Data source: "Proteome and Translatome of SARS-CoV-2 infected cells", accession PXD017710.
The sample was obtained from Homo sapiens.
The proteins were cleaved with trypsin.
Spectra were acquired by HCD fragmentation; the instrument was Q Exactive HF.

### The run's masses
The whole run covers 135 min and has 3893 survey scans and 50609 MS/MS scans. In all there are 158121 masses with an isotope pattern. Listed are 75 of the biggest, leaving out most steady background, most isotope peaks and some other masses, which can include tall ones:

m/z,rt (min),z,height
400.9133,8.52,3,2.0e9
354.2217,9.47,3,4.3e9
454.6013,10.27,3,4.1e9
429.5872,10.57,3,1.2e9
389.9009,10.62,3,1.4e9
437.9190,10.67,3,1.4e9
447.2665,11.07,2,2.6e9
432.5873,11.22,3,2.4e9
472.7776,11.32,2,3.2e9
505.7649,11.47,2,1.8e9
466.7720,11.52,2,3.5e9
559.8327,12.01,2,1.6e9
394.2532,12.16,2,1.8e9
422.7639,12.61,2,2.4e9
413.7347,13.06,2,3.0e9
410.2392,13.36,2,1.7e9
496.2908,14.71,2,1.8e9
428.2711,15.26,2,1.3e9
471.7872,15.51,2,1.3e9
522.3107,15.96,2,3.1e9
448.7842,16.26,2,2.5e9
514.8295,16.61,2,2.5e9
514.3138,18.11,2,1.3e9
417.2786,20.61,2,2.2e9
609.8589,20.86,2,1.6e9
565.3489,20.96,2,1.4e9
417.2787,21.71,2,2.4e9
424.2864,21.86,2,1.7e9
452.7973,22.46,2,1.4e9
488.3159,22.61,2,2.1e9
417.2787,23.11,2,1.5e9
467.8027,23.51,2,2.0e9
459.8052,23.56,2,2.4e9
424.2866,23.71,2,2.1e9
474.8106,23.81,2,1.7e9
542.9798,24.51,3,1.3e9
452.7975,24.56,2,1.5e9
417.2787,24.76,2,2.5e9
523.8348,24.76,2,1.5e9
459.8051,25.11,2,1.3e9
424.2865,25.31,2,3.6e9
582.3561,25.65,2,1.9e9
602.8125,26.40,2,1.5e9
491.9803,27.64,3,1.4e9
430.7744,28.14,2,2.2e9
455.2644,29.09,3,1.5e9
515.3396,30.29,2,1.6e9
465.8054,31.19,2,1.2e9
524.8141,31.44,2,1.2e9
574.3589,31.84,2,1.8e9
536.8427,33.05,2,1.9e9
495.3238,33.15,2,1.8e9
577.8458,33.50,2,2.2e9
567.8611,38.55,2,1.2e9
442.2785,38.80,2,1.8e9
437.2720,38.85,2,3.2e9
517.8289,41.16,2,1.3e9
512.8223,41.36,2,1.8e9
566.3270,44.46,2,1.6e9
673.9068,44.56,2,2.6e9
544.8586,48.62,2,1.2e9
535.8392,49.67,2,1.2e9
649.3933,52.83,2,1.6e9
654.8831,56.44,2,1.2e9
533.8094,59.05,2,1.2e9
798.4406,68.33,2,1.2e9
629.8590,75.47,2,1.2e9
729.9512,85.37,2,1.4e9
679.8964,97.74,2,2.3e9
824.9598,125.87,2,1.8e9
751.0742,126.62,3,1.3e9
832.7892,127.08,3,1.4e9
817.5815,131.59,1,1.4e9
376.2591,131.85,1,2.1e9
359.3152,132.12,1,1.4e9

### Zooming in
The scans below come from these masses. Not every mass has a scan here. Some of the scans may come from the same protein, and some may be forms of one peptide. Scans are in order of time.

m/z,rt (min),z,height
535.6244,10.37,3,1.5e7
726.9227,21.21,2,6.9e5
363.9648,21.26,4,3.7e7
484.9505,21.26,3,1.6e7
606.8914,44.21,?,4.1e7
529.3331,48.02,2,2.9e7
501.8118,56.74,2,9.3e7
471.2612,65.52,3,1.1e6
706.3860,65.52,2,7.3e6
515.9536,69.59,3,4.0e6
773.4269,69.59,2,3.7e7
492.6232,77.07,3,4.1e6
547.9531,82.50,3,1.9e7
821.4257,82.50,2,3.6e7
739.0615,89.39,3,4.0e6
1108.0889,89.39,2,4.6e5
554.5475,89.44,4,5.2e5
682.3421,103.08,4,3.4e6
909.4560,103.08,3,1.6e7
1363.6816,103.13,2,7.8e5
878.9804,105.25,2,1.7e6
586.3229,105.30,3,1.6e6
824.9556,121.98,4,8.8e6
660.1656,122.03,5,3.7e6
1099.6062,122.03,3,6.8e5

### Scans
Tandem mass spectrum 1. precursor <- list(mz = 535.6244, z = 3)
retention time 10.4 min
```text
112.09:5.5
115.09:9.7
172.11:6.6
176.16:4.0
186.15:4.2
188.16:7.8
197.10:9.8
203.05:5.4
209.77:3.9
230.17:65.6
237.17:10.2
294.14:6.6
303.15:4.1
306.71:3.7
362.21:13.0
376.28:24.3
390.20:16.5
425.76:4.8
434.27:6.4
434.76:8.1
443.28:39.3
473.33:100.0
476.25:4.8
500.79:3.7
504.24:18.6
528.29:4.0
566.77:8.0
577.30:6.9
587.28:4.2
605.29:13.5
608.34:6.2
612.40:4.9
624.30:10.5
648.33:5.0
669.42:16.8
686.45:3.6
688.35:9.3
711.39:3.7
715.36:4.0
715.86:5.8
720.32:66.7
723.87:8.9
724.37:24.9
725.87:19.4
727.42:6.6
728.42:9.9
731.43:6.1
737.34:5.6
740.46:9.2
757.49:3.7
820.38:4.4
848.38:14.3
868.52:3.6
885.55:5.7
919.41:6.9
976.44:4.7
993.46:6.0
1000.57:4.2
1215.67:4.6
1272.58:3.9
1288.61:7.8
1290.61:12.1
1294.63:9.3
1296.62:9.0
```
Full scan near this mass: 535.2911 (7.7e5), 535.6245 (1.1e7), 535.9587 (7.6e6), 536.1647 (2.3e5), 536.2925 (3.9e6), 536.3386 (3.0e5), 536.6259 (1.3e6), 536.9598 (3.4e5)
Possible sequences: {"[TMT6plex]-C[Carbamidomethyl]NTDQAGRPK[TMT6plex]": 0.99}
Protein: DNA replication licensing factor MCM5 (MCM5, P33992)
Ion assignments:
Imm-R-NH3: 112.09
whole tag: 230.17
y2(2+): 237.17
y3-NH3(2+): 306.71
a1: 362.21
y1: 376.28
b1: 390.20
y6-NH3(2+): 434.76
y6(2+): 443.28
y2: 473.33
a2: 476.25
y7(2+): 500.79
b2: 504.24
b8(2+): 566.77
a3: 577.30
b3-H2O: 587.28
b3: 605.29
y9(2+): 608.34
y3-NH3: 612.40
y4-NH3: 669.42
y4: 686.45
b4: 720.32
y5-NH3: 740.46
y5: 757.49
a5: 820.38
b5: 848.38
y6-NH3: 868.52
y6: 885.55
b6: 919.41
b7: 976.44
y7: 1000.57
y9: 1215.67

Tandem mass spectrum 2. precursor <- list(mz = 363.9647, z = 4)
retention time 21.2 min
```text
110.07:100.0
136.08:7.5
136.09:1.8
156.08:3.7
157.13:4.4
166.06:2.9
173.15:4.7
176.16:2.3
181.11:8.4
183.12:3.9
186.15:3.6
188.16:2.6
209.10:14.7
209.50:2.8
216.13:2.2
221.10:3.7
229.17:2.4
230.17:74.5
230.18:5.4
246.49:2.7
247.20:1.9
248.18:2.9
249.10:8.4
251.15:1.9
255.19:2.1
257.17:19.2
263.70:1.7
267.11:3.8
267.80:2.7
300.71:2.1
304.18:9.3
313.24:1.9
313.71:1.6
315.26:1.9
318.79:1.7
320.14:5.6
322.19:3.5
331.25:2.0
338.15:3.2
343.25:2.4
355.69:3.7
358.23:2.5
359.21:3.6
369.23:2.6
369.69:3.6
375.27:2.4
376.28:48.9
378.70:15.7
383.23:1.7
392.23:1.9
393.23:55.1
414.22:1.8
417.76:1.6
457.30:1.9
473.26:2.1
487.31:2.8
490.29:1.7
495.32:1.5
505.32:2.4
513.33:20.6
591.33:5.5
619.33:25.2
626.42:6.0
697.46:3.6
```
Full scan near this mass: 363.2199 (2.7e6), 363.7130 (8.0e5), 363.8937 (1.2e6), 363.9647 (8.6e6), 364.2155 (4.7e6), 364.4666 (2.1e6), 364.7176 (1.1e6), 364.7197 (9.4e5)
Possible sequences: {"[TMT6plex]-YPEHAIHK[TMT6plex]": 0.99}
Protein: DNA replication licensing factor MCM5 (MCM5, P33992)
Ion assignments:
Imm-H: 110.07
Imm-Y: 136.08
int. HA-CO: 181.11
int. HA: 209.10
whole tag: 230.17
int. EH-H2O: 249.10
int. IH: 251.15
y2(2+): 257.17
int. EH: 267.11
y3(2+): 313.71
int. EHA-H2O: 320.14
int. HAI: 322.19
int. EHA: 338.15
b4-H2O(2+): 369.69
y1: 376.28
b4(2+): 378.70
b1: 393.23
b5(2+): 414.22
y5(2+): 417.76
b2: 490.29
y2-H2O: 495.32
y2: 513.33
a3: 591.33
b3: 619.33
y3: 626.42
y4: 697.46

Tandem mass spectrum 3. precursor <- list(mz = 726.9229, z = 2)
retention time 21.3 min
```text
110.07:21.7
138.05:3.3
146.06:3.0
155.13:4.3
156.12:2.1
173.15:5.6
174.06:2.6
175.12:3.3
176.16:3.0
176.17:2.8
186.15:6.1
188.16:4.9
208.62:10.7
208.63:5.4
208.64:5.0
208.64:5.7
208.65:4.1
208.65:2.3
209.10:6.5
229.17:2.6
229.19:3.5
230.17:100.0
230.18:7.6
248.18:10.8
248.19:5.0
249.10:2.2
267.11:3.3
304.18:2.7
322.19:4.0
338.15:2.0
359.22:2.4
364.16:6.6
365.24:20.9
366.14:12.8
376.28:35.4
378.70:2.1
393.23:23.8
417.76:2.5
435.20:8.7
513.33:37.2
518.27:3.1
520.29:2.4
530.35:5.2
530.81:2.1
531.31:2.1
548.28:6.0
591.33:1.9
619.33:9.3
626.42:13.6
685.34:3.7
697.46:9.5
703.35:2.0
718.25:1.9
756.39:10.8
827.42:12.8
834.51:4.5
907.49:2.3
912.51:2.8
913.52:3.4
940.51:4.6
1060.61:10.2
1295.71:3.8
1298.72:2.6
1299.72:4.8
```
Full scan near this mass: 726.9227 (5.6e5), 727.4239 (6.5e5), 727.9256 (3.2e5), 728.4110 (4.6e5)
Same neutral mass as scan 2, in a different charge state and at about the same time. The peaks in common include that scan's b1, b3, b4(2+), y1, y2, y3, y4 and y5(2+).
Possible sequences: {"[TMT6plex]-YPEHAIHK[TMT6plex]": 0.99}
Protein: DNA replication licensing factor MCM5 (MCM5, P33992)
Ion assignments:
Imm-H: 110.07
int. HA: 209.10
whole tag: 230.17
int. EH-H2O: 249.10
int. EH: 267.11
int. HAI: 322.19
int. EHA: 338.15
int. PEH: 364.16
a1: 365.24
y1: 376.28
b4(2+): 378.70
b1: 393.23
y5(2+): 417.76
int. PEHA: 435.20
y2: 513.33
y7(2+): 530.81
y7(2+) iso1: 531.31
int. PEHAI: 548.28
a3: 591.33
b3: 619.33
y3: 626.42
int. PEHAIH: 685.34
y4: 697.46
b4: 756.39
b5: 827.42
y5: 834.51
a6: 912.51
b6: 940.51
y7: 1060.61

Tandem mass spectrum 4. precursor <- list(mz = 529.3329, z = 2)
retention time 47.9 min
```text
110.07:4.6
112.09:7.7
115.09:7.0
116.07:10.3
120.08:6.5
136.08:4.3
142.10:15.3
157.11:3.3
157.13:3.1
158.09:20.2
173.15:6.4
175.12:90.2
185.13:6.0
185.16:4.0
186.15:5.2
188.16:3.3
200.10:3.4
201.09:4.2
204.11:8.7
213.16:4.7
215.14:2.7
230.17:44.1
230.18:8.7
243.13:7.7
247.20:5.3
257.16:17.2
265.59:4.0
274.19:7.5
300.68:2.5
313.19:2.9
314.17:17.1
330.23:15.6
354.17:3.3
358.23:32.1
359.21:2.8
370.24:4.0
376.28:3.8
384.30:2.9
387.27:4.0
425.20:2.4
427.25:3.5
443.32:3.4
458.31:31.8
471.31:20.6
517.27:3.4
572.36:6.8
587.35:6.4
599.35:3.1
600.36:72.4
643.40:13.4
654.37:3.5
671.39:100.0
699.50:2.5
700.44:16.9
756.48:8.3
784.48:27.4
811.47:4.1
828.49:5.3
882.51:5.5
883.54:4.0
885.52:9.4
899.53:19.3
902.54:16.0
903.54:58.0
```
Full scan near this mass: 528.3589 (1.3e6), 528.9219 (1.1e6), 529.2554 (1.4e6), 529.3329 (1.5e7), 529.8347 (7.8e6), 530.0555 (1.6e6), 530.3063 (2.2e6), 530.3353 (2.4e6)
Possible sequences: {"[TMT6plex]-QLEAIVR": 0.99}
Protein: DNA replication licensing factor MCM5 (MCM5, P33992)
Ion assignments:
Imm-R-NH3: 112.09
y1-H2O: 157.11
int. AI-CO: 157.13
y1-NH3: 158.09
y1: 175.12
int. AI: 185.13
int. IV-CO: 185.16
int. EA: 201.09
int. IV: 213.16
int. LE-CO: 215.14
whole tag: 230.17
int. LE: 243.13
y2-NH3: 257.16
y2: 274.19
int. LEA: 314.17
a1: 330.23
b1: 358.23
y3-NH3: 370.24
y3: 387.27
int. LEAI: 427.25
a2: 443.32
y4: 458.31
b2: 471.31
a3: 572.36
y5: 587.35
b3: 600.36
a4: 643.40
b4-NH3: 654.37
b4: 671.39
y6: 700.44
a5: 756.48
b5: 784.48
b6: 883.54

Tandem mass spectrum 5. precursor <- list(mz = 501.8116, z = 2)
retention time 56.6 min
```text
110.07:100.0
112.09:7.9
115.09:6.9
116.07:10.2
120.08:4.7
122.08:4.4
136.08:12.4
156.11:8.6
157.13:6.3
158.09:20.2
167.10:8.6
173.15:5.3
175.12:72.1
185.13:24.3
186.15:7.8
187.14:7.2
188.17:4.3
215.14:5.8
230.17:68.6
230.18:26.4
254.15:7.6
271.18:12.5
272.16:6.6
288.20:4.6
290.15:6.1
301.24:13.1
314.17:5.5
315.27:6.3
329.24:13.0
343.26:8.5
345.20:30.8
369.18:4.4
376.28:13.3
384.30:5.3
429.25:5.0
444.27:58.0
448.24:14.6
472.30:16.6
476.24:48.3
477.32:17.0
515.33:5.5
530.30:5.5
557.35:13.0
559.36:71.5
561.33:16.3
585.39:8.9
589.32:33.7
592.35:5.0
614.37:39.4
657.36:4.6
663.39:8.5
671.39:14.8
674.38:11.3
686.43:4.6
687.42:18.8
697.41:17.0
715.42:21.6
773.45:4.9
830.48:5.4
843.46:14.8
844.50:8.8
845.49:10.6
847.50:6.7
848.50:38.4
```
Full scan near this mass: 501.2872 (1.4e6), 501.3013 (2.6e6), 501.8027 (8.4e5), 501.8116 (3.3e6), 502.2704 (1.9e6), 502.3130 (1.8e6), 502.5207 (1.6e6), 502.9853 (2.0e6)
Possible sequences: {"[TMT6plex]-VDLGTLR": 0.99}
Protein: HLA class I histocompatibility antigen, A alpha chain (HLA-A, P04439)
Ion assignments:
Imm-R-NH3: 112.09
y1-NH3: 158.09
y1: 175.12
whole tag: 230.17
int. LGT-H2O: 254.15
y2-NH3: 271.18
int. LGT: 272.16
y2: 288.20
a1: 301.24
b1: 329.24
y4-NH3: 429.25
b2: 444.27
b3: 557.35
y5: 559.36
b4: 614.37
y6-NH3: 657.36
y6: 674.38
a5: 687.42
b5-H2O: 697.41
b5: 715.42

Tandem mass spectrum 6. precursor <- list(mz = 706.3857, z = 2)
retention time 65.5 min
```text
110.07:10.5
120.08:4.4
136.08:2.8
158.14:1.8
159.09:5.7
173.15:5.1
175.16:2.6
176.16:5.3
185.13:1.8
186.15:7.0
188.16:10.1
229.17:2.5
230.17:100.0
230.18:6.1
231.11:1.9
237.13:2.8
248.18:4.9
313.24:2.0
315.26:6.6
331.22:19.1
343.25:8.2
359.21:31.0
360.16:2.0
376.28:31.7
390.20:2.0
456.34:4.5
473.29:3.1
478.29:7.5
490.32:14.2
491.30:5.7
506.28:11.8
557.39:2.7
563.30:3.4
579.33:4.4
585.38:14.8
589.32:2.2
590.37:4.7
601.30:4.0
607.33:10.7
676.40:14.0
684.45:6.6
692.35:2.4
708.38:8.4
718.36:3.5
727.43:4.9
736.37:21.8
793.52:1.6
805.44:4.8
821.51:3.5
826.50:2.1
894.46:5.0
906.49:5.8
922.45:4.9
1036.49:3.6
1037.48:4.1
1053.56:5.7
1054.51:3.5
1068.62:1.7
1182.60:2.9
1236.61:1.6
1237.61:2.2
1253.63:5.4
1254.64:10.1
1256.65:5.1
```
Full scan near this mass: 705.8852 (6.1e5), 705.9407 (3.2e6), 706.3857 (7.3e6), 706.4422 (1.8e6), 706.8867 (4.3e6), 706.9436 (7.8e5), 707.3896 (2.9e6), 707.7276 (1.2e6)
Possible sequences: {"[TMT6plex]-EFTEWNK[TMT6plex]": 0.99}
Protein: Phospholipid-transporting ATPase IC (ATP8B1, O43520)
Ion assignments:
Imm-F: 120.08
Imm-W: 159.09
whole tag: 230.17
a1: 331.22
b1: 359.21
y1: 376.28
y2-NH3: 473.29
a2: 478.29
y2: 490.32
b2: 506.28
a3: 579.33
b3-H2O: 589.32
b3: 607.33
y3: 676.40
a4: 708.38
b4-H2O: 718.36
b4: 736.37
y4: 805.44
a5: 894.46
y5: 906.49
b5: 922.45
b6: 1036.49
y6: 1053.56

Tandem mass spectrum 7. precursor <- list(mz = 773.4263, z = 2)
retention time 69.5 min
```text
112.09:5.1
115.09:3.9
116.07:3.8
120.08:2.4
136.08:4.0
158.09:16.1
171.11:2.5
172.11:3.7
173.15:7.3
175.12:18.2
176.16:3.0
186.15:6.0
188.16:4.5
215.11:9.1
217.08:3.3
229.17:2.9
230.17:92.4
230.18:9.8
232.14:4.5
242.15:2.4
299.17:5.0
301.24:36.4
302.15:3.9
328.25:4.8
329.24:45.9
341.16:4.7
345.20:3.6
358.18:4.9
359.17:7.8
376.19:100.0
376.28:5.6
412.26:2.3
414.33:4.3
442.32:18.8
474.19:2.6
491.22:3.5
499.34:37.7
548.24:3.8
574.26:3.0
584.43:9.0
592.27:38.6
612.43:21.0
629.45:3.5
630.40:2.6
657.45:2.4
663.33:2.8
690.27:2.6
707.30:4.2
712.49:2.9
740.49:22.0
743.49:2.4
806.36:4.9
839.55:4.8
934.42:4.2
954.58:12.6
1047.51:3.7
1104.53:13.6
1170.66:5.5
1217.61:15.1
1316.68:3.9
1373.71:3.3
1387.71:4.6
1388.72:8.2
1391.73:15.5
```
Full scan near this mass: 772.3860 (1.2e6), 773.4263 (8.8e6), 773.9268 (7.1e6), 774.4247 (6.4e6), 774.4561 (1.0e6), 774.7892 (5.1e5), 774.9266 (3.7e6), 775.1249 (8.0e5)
Possible sequences: {"[TMT6plex]-VLGIQVDTDGSGR": 0.99}
Protein: DNA replication licensing factor MCM5 (MCM5, P33992)
Ion assignments:
Imm-R-NH3: 112.09
y1-NH3: 158.09
int. LG: 171.11
y1: 175.12
y2-NH3: 215.11
int. DT: 217.08
whole tag: 230.17
y2: 232.14
int. IQ: 242.15
int. GIQ: 299.17
a1: 301.24
y3-NH3: 302.15
b1: 329.24
y4-H2O: 358.18
y4-NH3: 359.17
y4: 376.19
int. LGIQ: 412.26
a2: 414.33
b2: 442.32
y5-NH3: 474.19
y5: 491.22
b3: 499.34
y6-H2O: 574.26
a4: 584.43
y6: 592.27
b4: 612.43
y7-NH3: 690.27
y7: 707.30
a5: 712.49
b5: 740.49
y8: 806.36
b6: 839.55
y9: 934.42
b7: 954.58
y10: 1047.51
y11: 1104.53
b9: 1170.66
y12: 1217.61

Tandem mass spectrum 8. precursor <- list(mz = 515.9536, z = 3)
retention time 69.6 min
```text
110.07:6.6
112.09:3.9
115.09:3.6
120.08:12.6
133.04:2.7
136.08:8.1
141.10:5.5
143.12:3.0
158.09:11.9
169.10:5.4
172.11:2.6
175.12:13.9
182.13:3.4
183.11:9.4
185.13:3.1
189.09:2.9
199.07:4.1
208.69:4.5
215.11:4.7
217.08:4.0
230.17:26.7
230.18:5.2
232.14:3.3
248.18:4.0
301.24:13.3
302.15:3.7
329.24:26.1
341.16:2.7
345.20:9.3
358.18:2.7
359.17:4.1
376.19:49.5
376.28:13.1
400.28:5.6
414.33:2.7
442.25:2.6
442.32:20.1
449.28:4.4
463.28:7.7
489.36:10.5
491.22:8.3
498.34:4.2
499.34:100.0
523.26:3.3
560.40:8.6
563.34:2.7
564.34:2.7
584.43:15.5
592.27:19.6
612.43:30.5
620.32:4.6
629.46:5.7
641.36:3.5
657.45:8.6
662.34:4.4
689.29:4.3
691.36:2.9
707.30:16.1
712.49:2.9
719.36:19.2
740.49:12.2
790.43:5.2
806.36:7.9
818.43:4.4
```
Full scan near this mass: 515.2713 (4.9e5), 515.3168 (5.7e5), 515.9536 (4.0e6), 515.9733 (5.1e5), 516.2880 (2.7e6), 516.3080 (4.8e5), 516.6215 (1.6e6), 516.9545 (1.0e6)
The same neutral mass as scan 7, at another charge and at about the same time. Shared peaks include that scan's b5, y1, y2, y4, y5, y6, y7 and y8.
Possible sequences: {"[TMT6plex]-VLGIQVDTDGSGR": 0.99}
Protein: DNA replication licensing factor MCM5 (MCM5, P33992)
Ion assignments:
Imm-R-NH3: 112.09
y1-NH3: 158.09
y1: 175.12
int. DT-CO: 189.09
int. DT-H2O: 199.07
y2-NH3: 215.11
int. DT: 217.08
whole tag: 230.17
y2: 232.14
a1: 301.24
y3-NH3: 302.15
b1: 329.24
y4-H2O: 358.18
y4-NH3: 359.17
y4: 376.19
a2: 414.33
b2: 442.32
y5: 491.22
b3: 499.34
a4: 584.43
y6: 592.27
b4: 612.43
y7-H2O: 689.29
y7: 707.30
a5: 712.49
b5: 740.49
y8: 806.36

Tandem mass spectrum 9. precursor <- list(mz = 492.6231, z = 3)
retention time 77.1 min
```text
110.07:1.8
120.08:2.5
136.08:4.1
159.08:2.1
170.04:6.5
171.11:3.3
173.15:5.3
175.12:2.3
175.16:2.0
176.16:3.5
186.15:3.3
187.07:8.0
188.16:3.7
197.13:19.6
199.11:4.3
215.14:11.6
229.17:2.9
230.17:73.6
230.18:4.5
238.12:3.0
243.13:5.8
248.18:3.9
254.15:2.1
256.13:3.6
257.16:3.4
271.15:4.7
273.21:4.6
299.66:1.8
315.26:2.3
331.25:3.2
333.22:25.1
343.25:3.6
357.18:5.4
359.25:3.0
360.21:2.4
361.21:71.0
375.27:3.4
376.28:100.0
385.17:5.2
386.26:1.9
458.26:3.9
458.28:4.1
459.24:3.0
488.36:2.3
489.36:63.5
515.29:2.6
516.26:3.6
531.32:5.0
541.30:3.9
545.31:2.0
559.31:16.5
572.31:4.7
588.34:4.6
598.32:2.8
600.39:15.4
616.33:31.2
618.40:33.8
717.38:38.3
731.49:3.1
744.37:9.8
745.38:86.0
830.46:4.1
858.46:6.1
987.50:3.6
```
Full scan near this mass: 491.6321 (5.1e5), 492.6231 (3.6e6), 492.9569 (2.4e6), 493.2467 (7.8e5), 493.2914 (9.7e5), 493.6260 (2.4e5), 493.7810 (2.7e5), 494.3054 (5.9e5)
Possible sequences: {"[TMT6plex]-MPTGEIEIK[TMT6plex]": 0.99}
Protein: Aspartate--tRNA ligase, mitochondrial (DARS2, Q6PI48)
Ion assignments:
int. TG: 159.08
int. PT-CO: 171.11
int. GE: 187.07
int. PT: 199.11
int. EI-CO: 215.14
whole tag: 230.17
int. PTG-H2O: 238.12
int. EI: 243.13
int. PTG: 256.13
a1: 333.22
y1-NH3: 359.25
b1: 361.21
y1: 376.28
int. PTGE: 385.17
b2: 458.26
y2: 489.36
a3: 531.32
b3-H2O: 541.30
b3: 559.31
a4: 588.34
b4-H2O: 598.32
y3-H2O: 600.39
b4: 616.33
y3: 618.40
a5: 717.38
y4: 731.49
b5: 745.38
a6: 830.46
b6: 858.46
b7: 987.50

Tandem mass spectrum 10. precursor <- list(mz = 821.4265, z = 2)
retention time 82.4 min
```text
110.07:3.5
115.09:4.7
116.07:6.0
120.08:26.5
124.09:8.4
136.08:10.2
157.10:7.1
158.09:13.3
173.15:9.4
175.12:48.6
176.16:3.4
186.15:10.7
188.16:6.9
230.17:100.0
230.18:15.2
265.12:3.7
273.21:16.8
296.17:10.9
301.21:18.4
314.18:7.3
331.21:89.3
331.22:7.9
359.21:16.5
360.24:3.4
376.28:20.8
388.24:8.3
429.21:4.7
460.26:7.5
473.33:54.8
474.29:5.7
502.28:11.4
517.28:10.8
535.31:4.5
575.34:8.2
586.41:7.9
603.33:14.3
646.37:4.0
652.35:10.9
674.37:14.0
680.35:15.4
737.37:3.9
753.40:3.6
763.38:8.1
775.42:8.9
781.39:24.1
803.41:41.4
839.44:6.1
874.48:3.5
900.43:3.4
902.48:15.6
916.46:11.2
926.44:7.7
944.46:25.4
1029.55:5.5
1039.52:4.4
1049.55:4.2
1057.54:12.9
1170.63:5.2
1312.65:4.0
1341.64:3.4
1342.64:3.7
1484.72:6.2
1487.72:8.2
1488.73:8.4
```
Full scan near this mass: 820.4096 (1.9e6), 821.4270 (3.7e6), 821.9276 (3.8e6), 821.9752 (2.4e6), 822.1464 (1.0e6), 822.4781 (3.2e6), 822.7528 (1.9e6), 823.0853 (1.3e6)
Possible sequences: {"[TMT6plex]-ASNTAEVFFDGVR": 0.99}
Protein: Very long-chain specific acyl-CoA dehydrogenase, mitochondrial (ACADVL, P49748)
Ion assignments:
Imm-F: 120.08
int. GV: 157.10
y1-NH3: 158.09
y1: 175.12
whole tag: 230.17
a1: 273.21
b1: 301.21
y3-NH3: 314.18
y3: 331.21
a2: 360.24
b2: 388.24
y4-NH3: 429.21
a3: 474.29
b3: 502.28
a4: 575.34
b4: 603.33
a5: 646.37
b5: 674.37
a6: 775.42
b6: 803.41
y7: 839.44
a7: 874.48
b7: 902.48
y9: 1039.52
b8: 1049.55
y12: 1341.64
y12 iso1: 1342.64

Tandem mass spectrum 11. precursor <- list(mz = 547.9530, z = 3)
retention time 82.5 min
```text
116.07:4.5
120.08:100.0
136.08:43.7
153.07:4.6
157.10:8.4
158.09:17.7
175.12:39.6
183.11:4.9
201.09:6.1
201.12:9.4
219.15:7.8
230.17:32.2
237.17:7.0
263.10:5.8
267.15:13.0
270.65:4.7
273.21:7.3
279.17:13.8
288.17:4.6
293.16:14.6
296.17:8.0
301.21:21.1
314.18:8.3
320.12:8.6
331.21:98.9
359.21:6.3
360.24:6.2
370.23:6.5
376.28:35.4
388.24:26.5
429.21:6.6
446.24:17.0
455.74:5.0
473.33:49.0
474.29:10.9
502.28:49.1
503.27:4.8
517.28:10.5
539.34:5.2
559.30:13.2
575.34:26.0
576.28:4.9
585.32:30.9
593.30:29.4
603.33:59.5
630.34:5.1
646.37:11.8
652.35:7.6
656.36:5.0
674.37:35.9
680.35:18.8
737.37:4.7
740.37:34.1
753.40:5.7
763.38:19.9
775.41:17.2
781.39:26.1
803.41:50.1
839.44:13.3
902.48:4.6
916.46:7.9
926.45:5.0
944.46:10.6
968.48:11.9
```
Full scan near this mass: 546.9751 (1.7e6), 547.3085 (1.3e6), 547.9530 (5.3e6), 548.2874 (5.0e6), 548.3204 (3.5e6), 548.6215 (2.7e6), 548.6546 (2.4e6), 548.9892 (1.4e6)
Same neutral mass as scan 10, at another charge and at about the same time. The peaks in common include scan 10's b3, b4, b5, b6, b7, y1, y3 and y7.
Possible sequences: {"[TMT6plex]-ASNTAEVFFDGVR": 0.99}
Protein: Very long-chain specific acyl-CoA dehydrogenase, mitochondrial (ACADVL, P49748)
Ion assignments:
Imm-F: 120.08
int. GV: 157.10
y1-NH3: 158.09
y1: 175.12
int. AE: 201.09
whole tag: 230.17
int. FD: 263.10
a1: 273.21
b1: 301.21
y3-NH3: 314.18
int. FDG: 320.12
y3: 331.21
a2: 360.24
b2-H2O: 370.23
b2: 388.24
y4-NH3: 429.21
y4: 446.24
a3: 474.29
b3: 502.28
a4: 575.34
y5-NH3: 576.28
b4-H2O: 585.32
y5: 593.30
b4: 603.33
a5: 646.37
b5-H2O: 656.36
b5: 674.37
y6: 740.37
a6: 775.41
b6: 803.41
y7: 839.44
b7: 902.48
y8: 968.48
Probably co-isolated: [TMT6plex]-ETGYTYILPK[TMT6plex]/3 at m/z 548.32, with y1 376.28, y2 473.33, b3 517.28, b4 680.35, b5 781.39, b6 944.46

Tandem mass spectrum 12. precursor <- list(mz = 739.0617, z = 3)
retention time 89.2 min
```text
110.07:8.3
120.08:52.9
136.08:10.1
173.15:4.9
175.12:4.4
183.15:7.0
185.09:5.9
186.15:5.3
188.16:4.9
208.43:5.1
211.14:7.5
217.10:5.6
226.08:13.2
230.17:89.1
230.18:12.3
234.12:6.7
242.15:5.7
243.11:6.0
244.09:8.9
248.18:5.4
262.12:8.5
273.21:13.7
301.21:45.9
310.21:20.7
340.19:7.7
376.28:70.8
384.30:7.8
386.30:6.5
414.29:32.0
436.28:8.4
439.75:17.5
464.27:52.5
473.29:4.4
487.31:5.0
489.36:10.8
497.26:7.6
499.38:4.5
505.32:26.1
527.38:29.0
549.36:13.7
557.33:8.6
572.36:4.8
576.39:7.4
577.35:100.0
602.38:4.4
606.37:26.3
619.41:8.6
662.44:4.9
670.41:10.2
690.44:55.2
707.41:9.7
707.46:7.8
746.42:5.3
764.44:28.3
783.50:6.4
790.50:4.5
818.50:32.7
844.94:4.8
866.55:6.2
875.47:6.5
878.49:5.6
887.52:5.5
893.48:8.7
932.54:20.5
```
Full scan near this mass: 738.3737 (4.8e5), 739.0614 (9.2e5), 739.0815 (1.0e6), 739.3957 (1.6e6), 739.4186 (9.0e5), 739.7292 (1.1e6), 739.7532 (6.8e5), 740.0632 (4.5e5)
Possible sequences: {"[TMT6plex]-AYLLQNFNEEGTTEK[TMT6plex]": 0.99}
Protein: E3 ubiquitin-protein ligase UBR4 (UBR4, Q5T4S7)
Ion assignments:
Imm-F: 120.08
Imm-Y: 136.08
int. NE-H2O: 226.08
whole tag: 230.17
int. NF-CO: 234.12
int. LQ: 242.15
int. QN: 243.11
int. NE: 244.09
int. NF: 262.12
a1: 273.21
b1: 301.21
y1: 376.28
a2: 436.28
b2: 464.27
y2-H2O: 487.31
y2: 505.32
a3: 549.36
b3: 577.35
y3: 606.37
a4: 662.44
b4: 690.44
y4: 707.41
y5-H2O: 746.42
y5: 764.44
a5: 790.50
b5: 818.50
y6-H2O: 875.47
y6: 893.48
b6: 932.54

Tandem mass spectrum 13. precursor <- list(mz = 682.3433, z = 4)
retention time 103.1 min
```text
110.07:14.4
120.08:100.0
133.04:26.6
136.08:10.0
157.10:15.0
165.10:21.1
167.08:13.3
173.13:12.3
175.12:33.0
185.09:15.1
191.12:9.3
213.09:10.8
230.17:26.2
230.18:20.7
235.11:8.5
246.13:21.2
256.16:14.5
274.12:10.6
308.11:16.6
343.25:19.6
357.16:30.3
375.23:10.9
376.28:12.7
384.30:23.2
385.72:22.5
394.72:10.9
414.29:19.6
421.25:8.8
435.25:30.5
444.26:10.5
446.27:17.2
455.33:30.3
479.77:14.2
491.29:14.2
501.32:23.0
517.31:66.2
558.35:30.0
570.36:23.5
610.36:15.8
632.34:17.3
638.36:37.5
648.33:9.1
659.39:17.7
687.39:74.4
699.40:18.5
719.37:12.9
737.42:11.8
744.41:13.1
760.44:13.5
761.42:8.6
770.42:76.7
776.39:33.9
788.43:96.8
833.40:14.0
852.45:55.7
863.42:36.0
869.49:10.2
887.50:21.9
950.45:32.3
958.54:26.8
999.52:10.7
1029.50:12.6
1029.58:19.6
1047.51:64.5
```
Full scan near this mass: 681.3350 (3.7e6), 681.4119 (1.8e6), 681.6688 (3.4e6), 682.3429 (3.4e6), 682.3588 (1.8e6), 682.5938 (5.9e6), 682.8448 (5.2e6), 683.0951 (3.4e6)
Possible sequences: {"[TMT6plex]-LASGETVAAFC[Carbamidomethyl]LTEPSSGSDAASIR": 0.99}
Protein: Very long-chain specific acyl-CoA dehydrogenase, mitochondrial (ACADVL, P49748)
Ion assignments:
Imm-F: 120.08
Imm-C(cam): 133.04
int. PS-CO: 157.10
int. PS-H2O: 167.08
y1: 175.12
int. PS: 185.09
whole tag: 230.17
int. C[Carbamidomethyl]L-CO: 246.13
int. C[Carbamidomethyl]L: 274.12
int. FC[Carbamidomethyl]: 308.11
b1: 343.25
y3: 375.23
b2: 414.29
y4: 446.27
b3: 501.32
y5: 517.31
b4: 558.35
y6: 632.34
a5: 659.39
b5: 687.39
y7: 719.37
a6: 760.44
b6-H2O: 770.42
y8: 776.39
b6: 788.43
y9: 863.42
b7-H2O: 869.49
b7: 887.50
y10: 950.45
b8: 958.54
y11-H2O: 1029.50
b9: 1029.58
y11: 1047.51

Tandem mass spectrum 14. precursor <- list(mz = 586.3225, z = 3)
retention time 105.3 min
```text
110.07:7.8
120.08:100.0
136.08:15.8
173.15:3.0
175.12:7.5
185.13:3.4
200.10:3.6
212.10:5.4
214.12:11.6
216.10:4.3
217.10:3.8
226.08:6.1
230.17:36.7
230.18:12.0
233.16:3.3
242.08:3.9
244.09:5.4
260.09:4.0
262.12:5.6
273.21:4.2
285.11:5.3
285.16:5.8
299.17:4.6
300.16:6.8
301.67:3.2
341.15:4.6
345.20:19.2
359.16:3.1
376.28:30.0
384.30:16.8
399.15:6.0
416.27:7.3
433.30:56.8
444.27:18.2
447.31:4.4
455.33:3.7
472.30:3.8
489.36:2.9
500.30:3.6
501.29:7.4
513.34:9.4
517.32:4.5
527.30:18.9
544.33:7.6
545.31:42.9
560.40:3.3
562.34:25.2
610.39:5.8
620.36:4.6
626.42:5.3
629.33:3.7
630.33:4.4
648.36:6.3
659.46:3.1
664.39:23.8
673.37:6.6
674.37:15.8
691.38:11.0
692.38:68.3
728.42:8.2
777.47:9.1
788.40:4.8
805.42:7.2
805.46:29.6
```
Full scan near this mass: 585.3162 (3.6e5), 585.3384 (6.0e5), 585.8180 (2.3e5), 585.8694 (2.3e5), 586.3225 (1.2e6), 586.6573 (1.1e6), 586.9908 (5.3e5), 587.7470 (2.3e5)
Possible sequences: {"[TMT6plex]-DVTFLFNEEGK[TMT6plex]": 0.99}
Protein: E3 ubiquitin-protein ligase UBR4 (UBR4, Q5T4S7)
Ion assignments:
Imm-F: 120.08
int. NE-CO: 216.10
int. NE-H2O: 226.08
whole tag: 230.17
int. NE: 244.09
int. FN: 262.12
b1: 345.20
y1: 376.28
a2: 416.27
y2: 433.30
b2: 444.27
a3: 517.32
b3-H2O: 527.30
y3-H2O: 544.33
b3: 545.31
y3: 562.34
a4: 664.39
y4-H2O: 673.37
b4-H2O: 674.37
y4: 691.38
b4: 692.38
a5: 777.47
y5-NH3: 788.40
y5: 805.42
b5: 805.46

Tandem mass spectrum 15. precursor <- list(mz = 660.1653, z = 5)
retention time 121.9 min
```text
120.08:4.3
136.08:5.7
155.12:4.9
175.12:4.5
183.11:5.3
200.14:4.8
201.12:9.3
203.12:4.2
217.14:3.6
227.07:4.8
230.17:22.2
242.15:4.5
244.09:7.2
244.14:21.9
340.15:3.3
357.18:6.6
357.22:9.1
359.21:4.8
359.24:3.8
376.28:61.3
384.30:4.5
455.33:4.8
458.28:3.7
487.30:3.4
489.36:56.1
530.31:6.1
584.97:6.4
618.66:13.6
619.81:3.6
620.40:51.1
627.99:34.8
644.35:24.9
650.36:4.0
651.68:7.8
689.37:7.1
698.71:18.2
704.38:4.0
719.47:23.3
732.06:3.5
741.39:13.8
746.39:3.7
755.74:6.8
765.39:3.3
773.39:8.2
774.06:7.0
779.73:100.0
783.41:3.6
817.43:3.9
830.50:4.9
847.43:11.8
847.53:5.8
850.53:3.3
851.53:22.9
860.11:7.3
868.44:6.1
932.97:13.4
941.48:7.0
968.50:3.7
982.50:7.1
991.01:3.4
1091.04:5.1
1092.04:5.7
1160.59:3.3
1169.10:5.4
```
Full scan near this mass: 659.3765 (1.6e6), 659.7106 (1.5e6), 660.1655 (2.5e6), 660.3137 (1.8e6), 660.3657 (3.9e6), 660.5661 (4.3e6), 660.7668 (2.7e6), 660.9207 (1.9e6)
Possible sequences: {"[TMT6plex]-EVADEVTRPRPSGEEVLQDIQVMLK[TMT6plex]": 0.99}
Protein: DNA replication licensing factor MCM5 (MCM5, P33992)
Ion assignments:
int. VT-H2O: 183.11
int. VT: 201.12
whole tag: 230.17
int. LQ: 242.15
int. QD: 244.09
int. LQD: 357.18
b1: 359.21
y1: 376.28
b2: 458.28
y2: 489.36
b14(3+): 584.97
y3: 620.40
b15(3+): 627.99
b4: 644.35
b17(3+): 698.71
y4: 719.47
b18(3+): 741.39
b5: 773.39
b19(3+): 779.73
b20(3+): 817.43
y5-NH3: 830.50
y5: 847.53
b21(3+): 860.11
b14-NH3(2+): 868.44
b15-NH3(2+): 932.97
b15(2+): 941.48
b16-NH3(2+): 982.50
b16(2+): 991.01
b19-NH3(2+): 1160.59
b19(2+): 1169.10

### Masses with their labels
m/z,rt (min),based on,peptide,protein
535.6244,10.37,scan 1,[TMT6plex]-C[Carbamidomethyl]NTDQAGRPK[TMT6plex],MCM5
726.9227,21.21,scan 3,[TMT6plex]-YPEHAIHK[TMT6plex],MCM5
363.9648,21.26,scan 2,[TMT6plex]-YPEHAIHK[TMT6plex],MCM5
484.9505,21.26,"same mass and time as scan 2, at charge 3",[TMT6plex]-YPEHAIHK[TMT6plex],MCM5
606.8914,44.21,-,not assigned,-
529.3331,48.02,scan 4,[TMT6plex]-QLEAIVR,MCM5
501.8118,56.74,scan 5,[TMT6plex]-VDLGTLR,HLA-A
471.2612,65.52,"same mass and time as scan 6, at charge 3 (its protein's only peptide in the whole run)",[TMT6plex]-EFTEWNK[TMT6plex],ATP8B1 (rests on one peptide)
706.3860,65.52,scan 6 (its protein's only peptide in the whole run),[TMT6plex]-EFTEWNK[TMT6plex],ATP8B1 (rests on one peptide)
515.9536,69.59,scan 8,[TMT6plex]-VLGIQVDTDGSGR,MCM5
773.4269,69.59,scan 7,[TMT6plex]-VLGIQVDTDGSGR,MCM5
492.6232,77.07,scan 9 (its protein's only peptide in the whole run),[TMT6plex]-MPTGEIEIK[TMT6plex],DARS2 (rests on one peptide)
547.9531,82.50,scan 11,[TMT6plex]-ASNTAEVFFDGVR,ACADVL
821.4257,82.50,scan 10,[TMT6plex]-ASNTAEVFFDGVR,ACADVL
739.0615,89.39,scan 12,[TMT6plex]-AYLLQNFNEEGTTEK[TMT6plex],UBR4
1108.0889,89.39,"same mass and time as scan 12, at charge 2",[TMT6plex]-AYLLQNFNEEGTTEK[TMT6plex],UBR4
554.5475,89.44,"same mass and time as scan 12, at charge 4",[TMT6plex]-AYLLQNFNEEGTTEK[TMT6plex],UBR4
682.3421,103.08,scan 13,[TMT6plex]-LASGETVAAFC[Carbamidomethyl]LTEPSSGSDAASIR,ACADVL
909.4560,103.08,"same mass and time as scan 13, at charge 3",[TMT6plex]-LASGETVAAFC[Carbamidomethyl]LTEPSSGSDAASIR,ACADVL
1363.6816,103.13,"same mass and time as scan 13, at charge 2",[TMT6plex]-LASGETVAAFC[Carbamidomethyl]LTEPSSGSDAASIR,ACADVL
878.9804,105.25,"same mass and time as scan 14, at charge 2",[TMT6plex]-DVTFLFNEEGK[TMT6plex],UBR4
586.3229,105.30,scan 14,[TMT6plex]-DVTFLFNEEGK[TMT6plex],UBR4
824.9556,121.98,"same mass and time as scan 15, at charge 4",[TMT6plex]-EVADEVTRPRPSGEEVLQDIQVMLK[TMT6plex],MCM5
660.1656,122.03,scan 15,[TMT6plex]-EVADEVTRPRPSGEEVLQDIQVMLK[TMT6plex],MCM5
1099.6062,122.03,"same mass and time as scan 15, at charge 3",[TMT6plex]-EVADEVTRPRPSGEEVLQDIQVMLK[TMT6plex],MCM5

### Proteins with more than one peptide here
- Scans 1, 2, 3, 4, 7, 8 and 15: 5 peptides of DNA replication licensing factor MCM5 (MCM5, P33992). These scans cover residues 105-129, 197-206, 296-308, 612-618 and 703-710 of its 734 residues.
- Scans 10, 11 and 13: 2 peptides of Very long-chain specific acyl-CoA dehydrogenase, mitochondrial (ACADVL, P49748). These scans cover residues 205-229 and 304-316 of its 655 residues.
- Scans 12 and 14: 2 peptides of E3 ubiquitin-protein ligase UBR4 (UBR4, Q5T4S7). These scans cover residues 1175-1189 and 2048-2058 of its 5183 residues.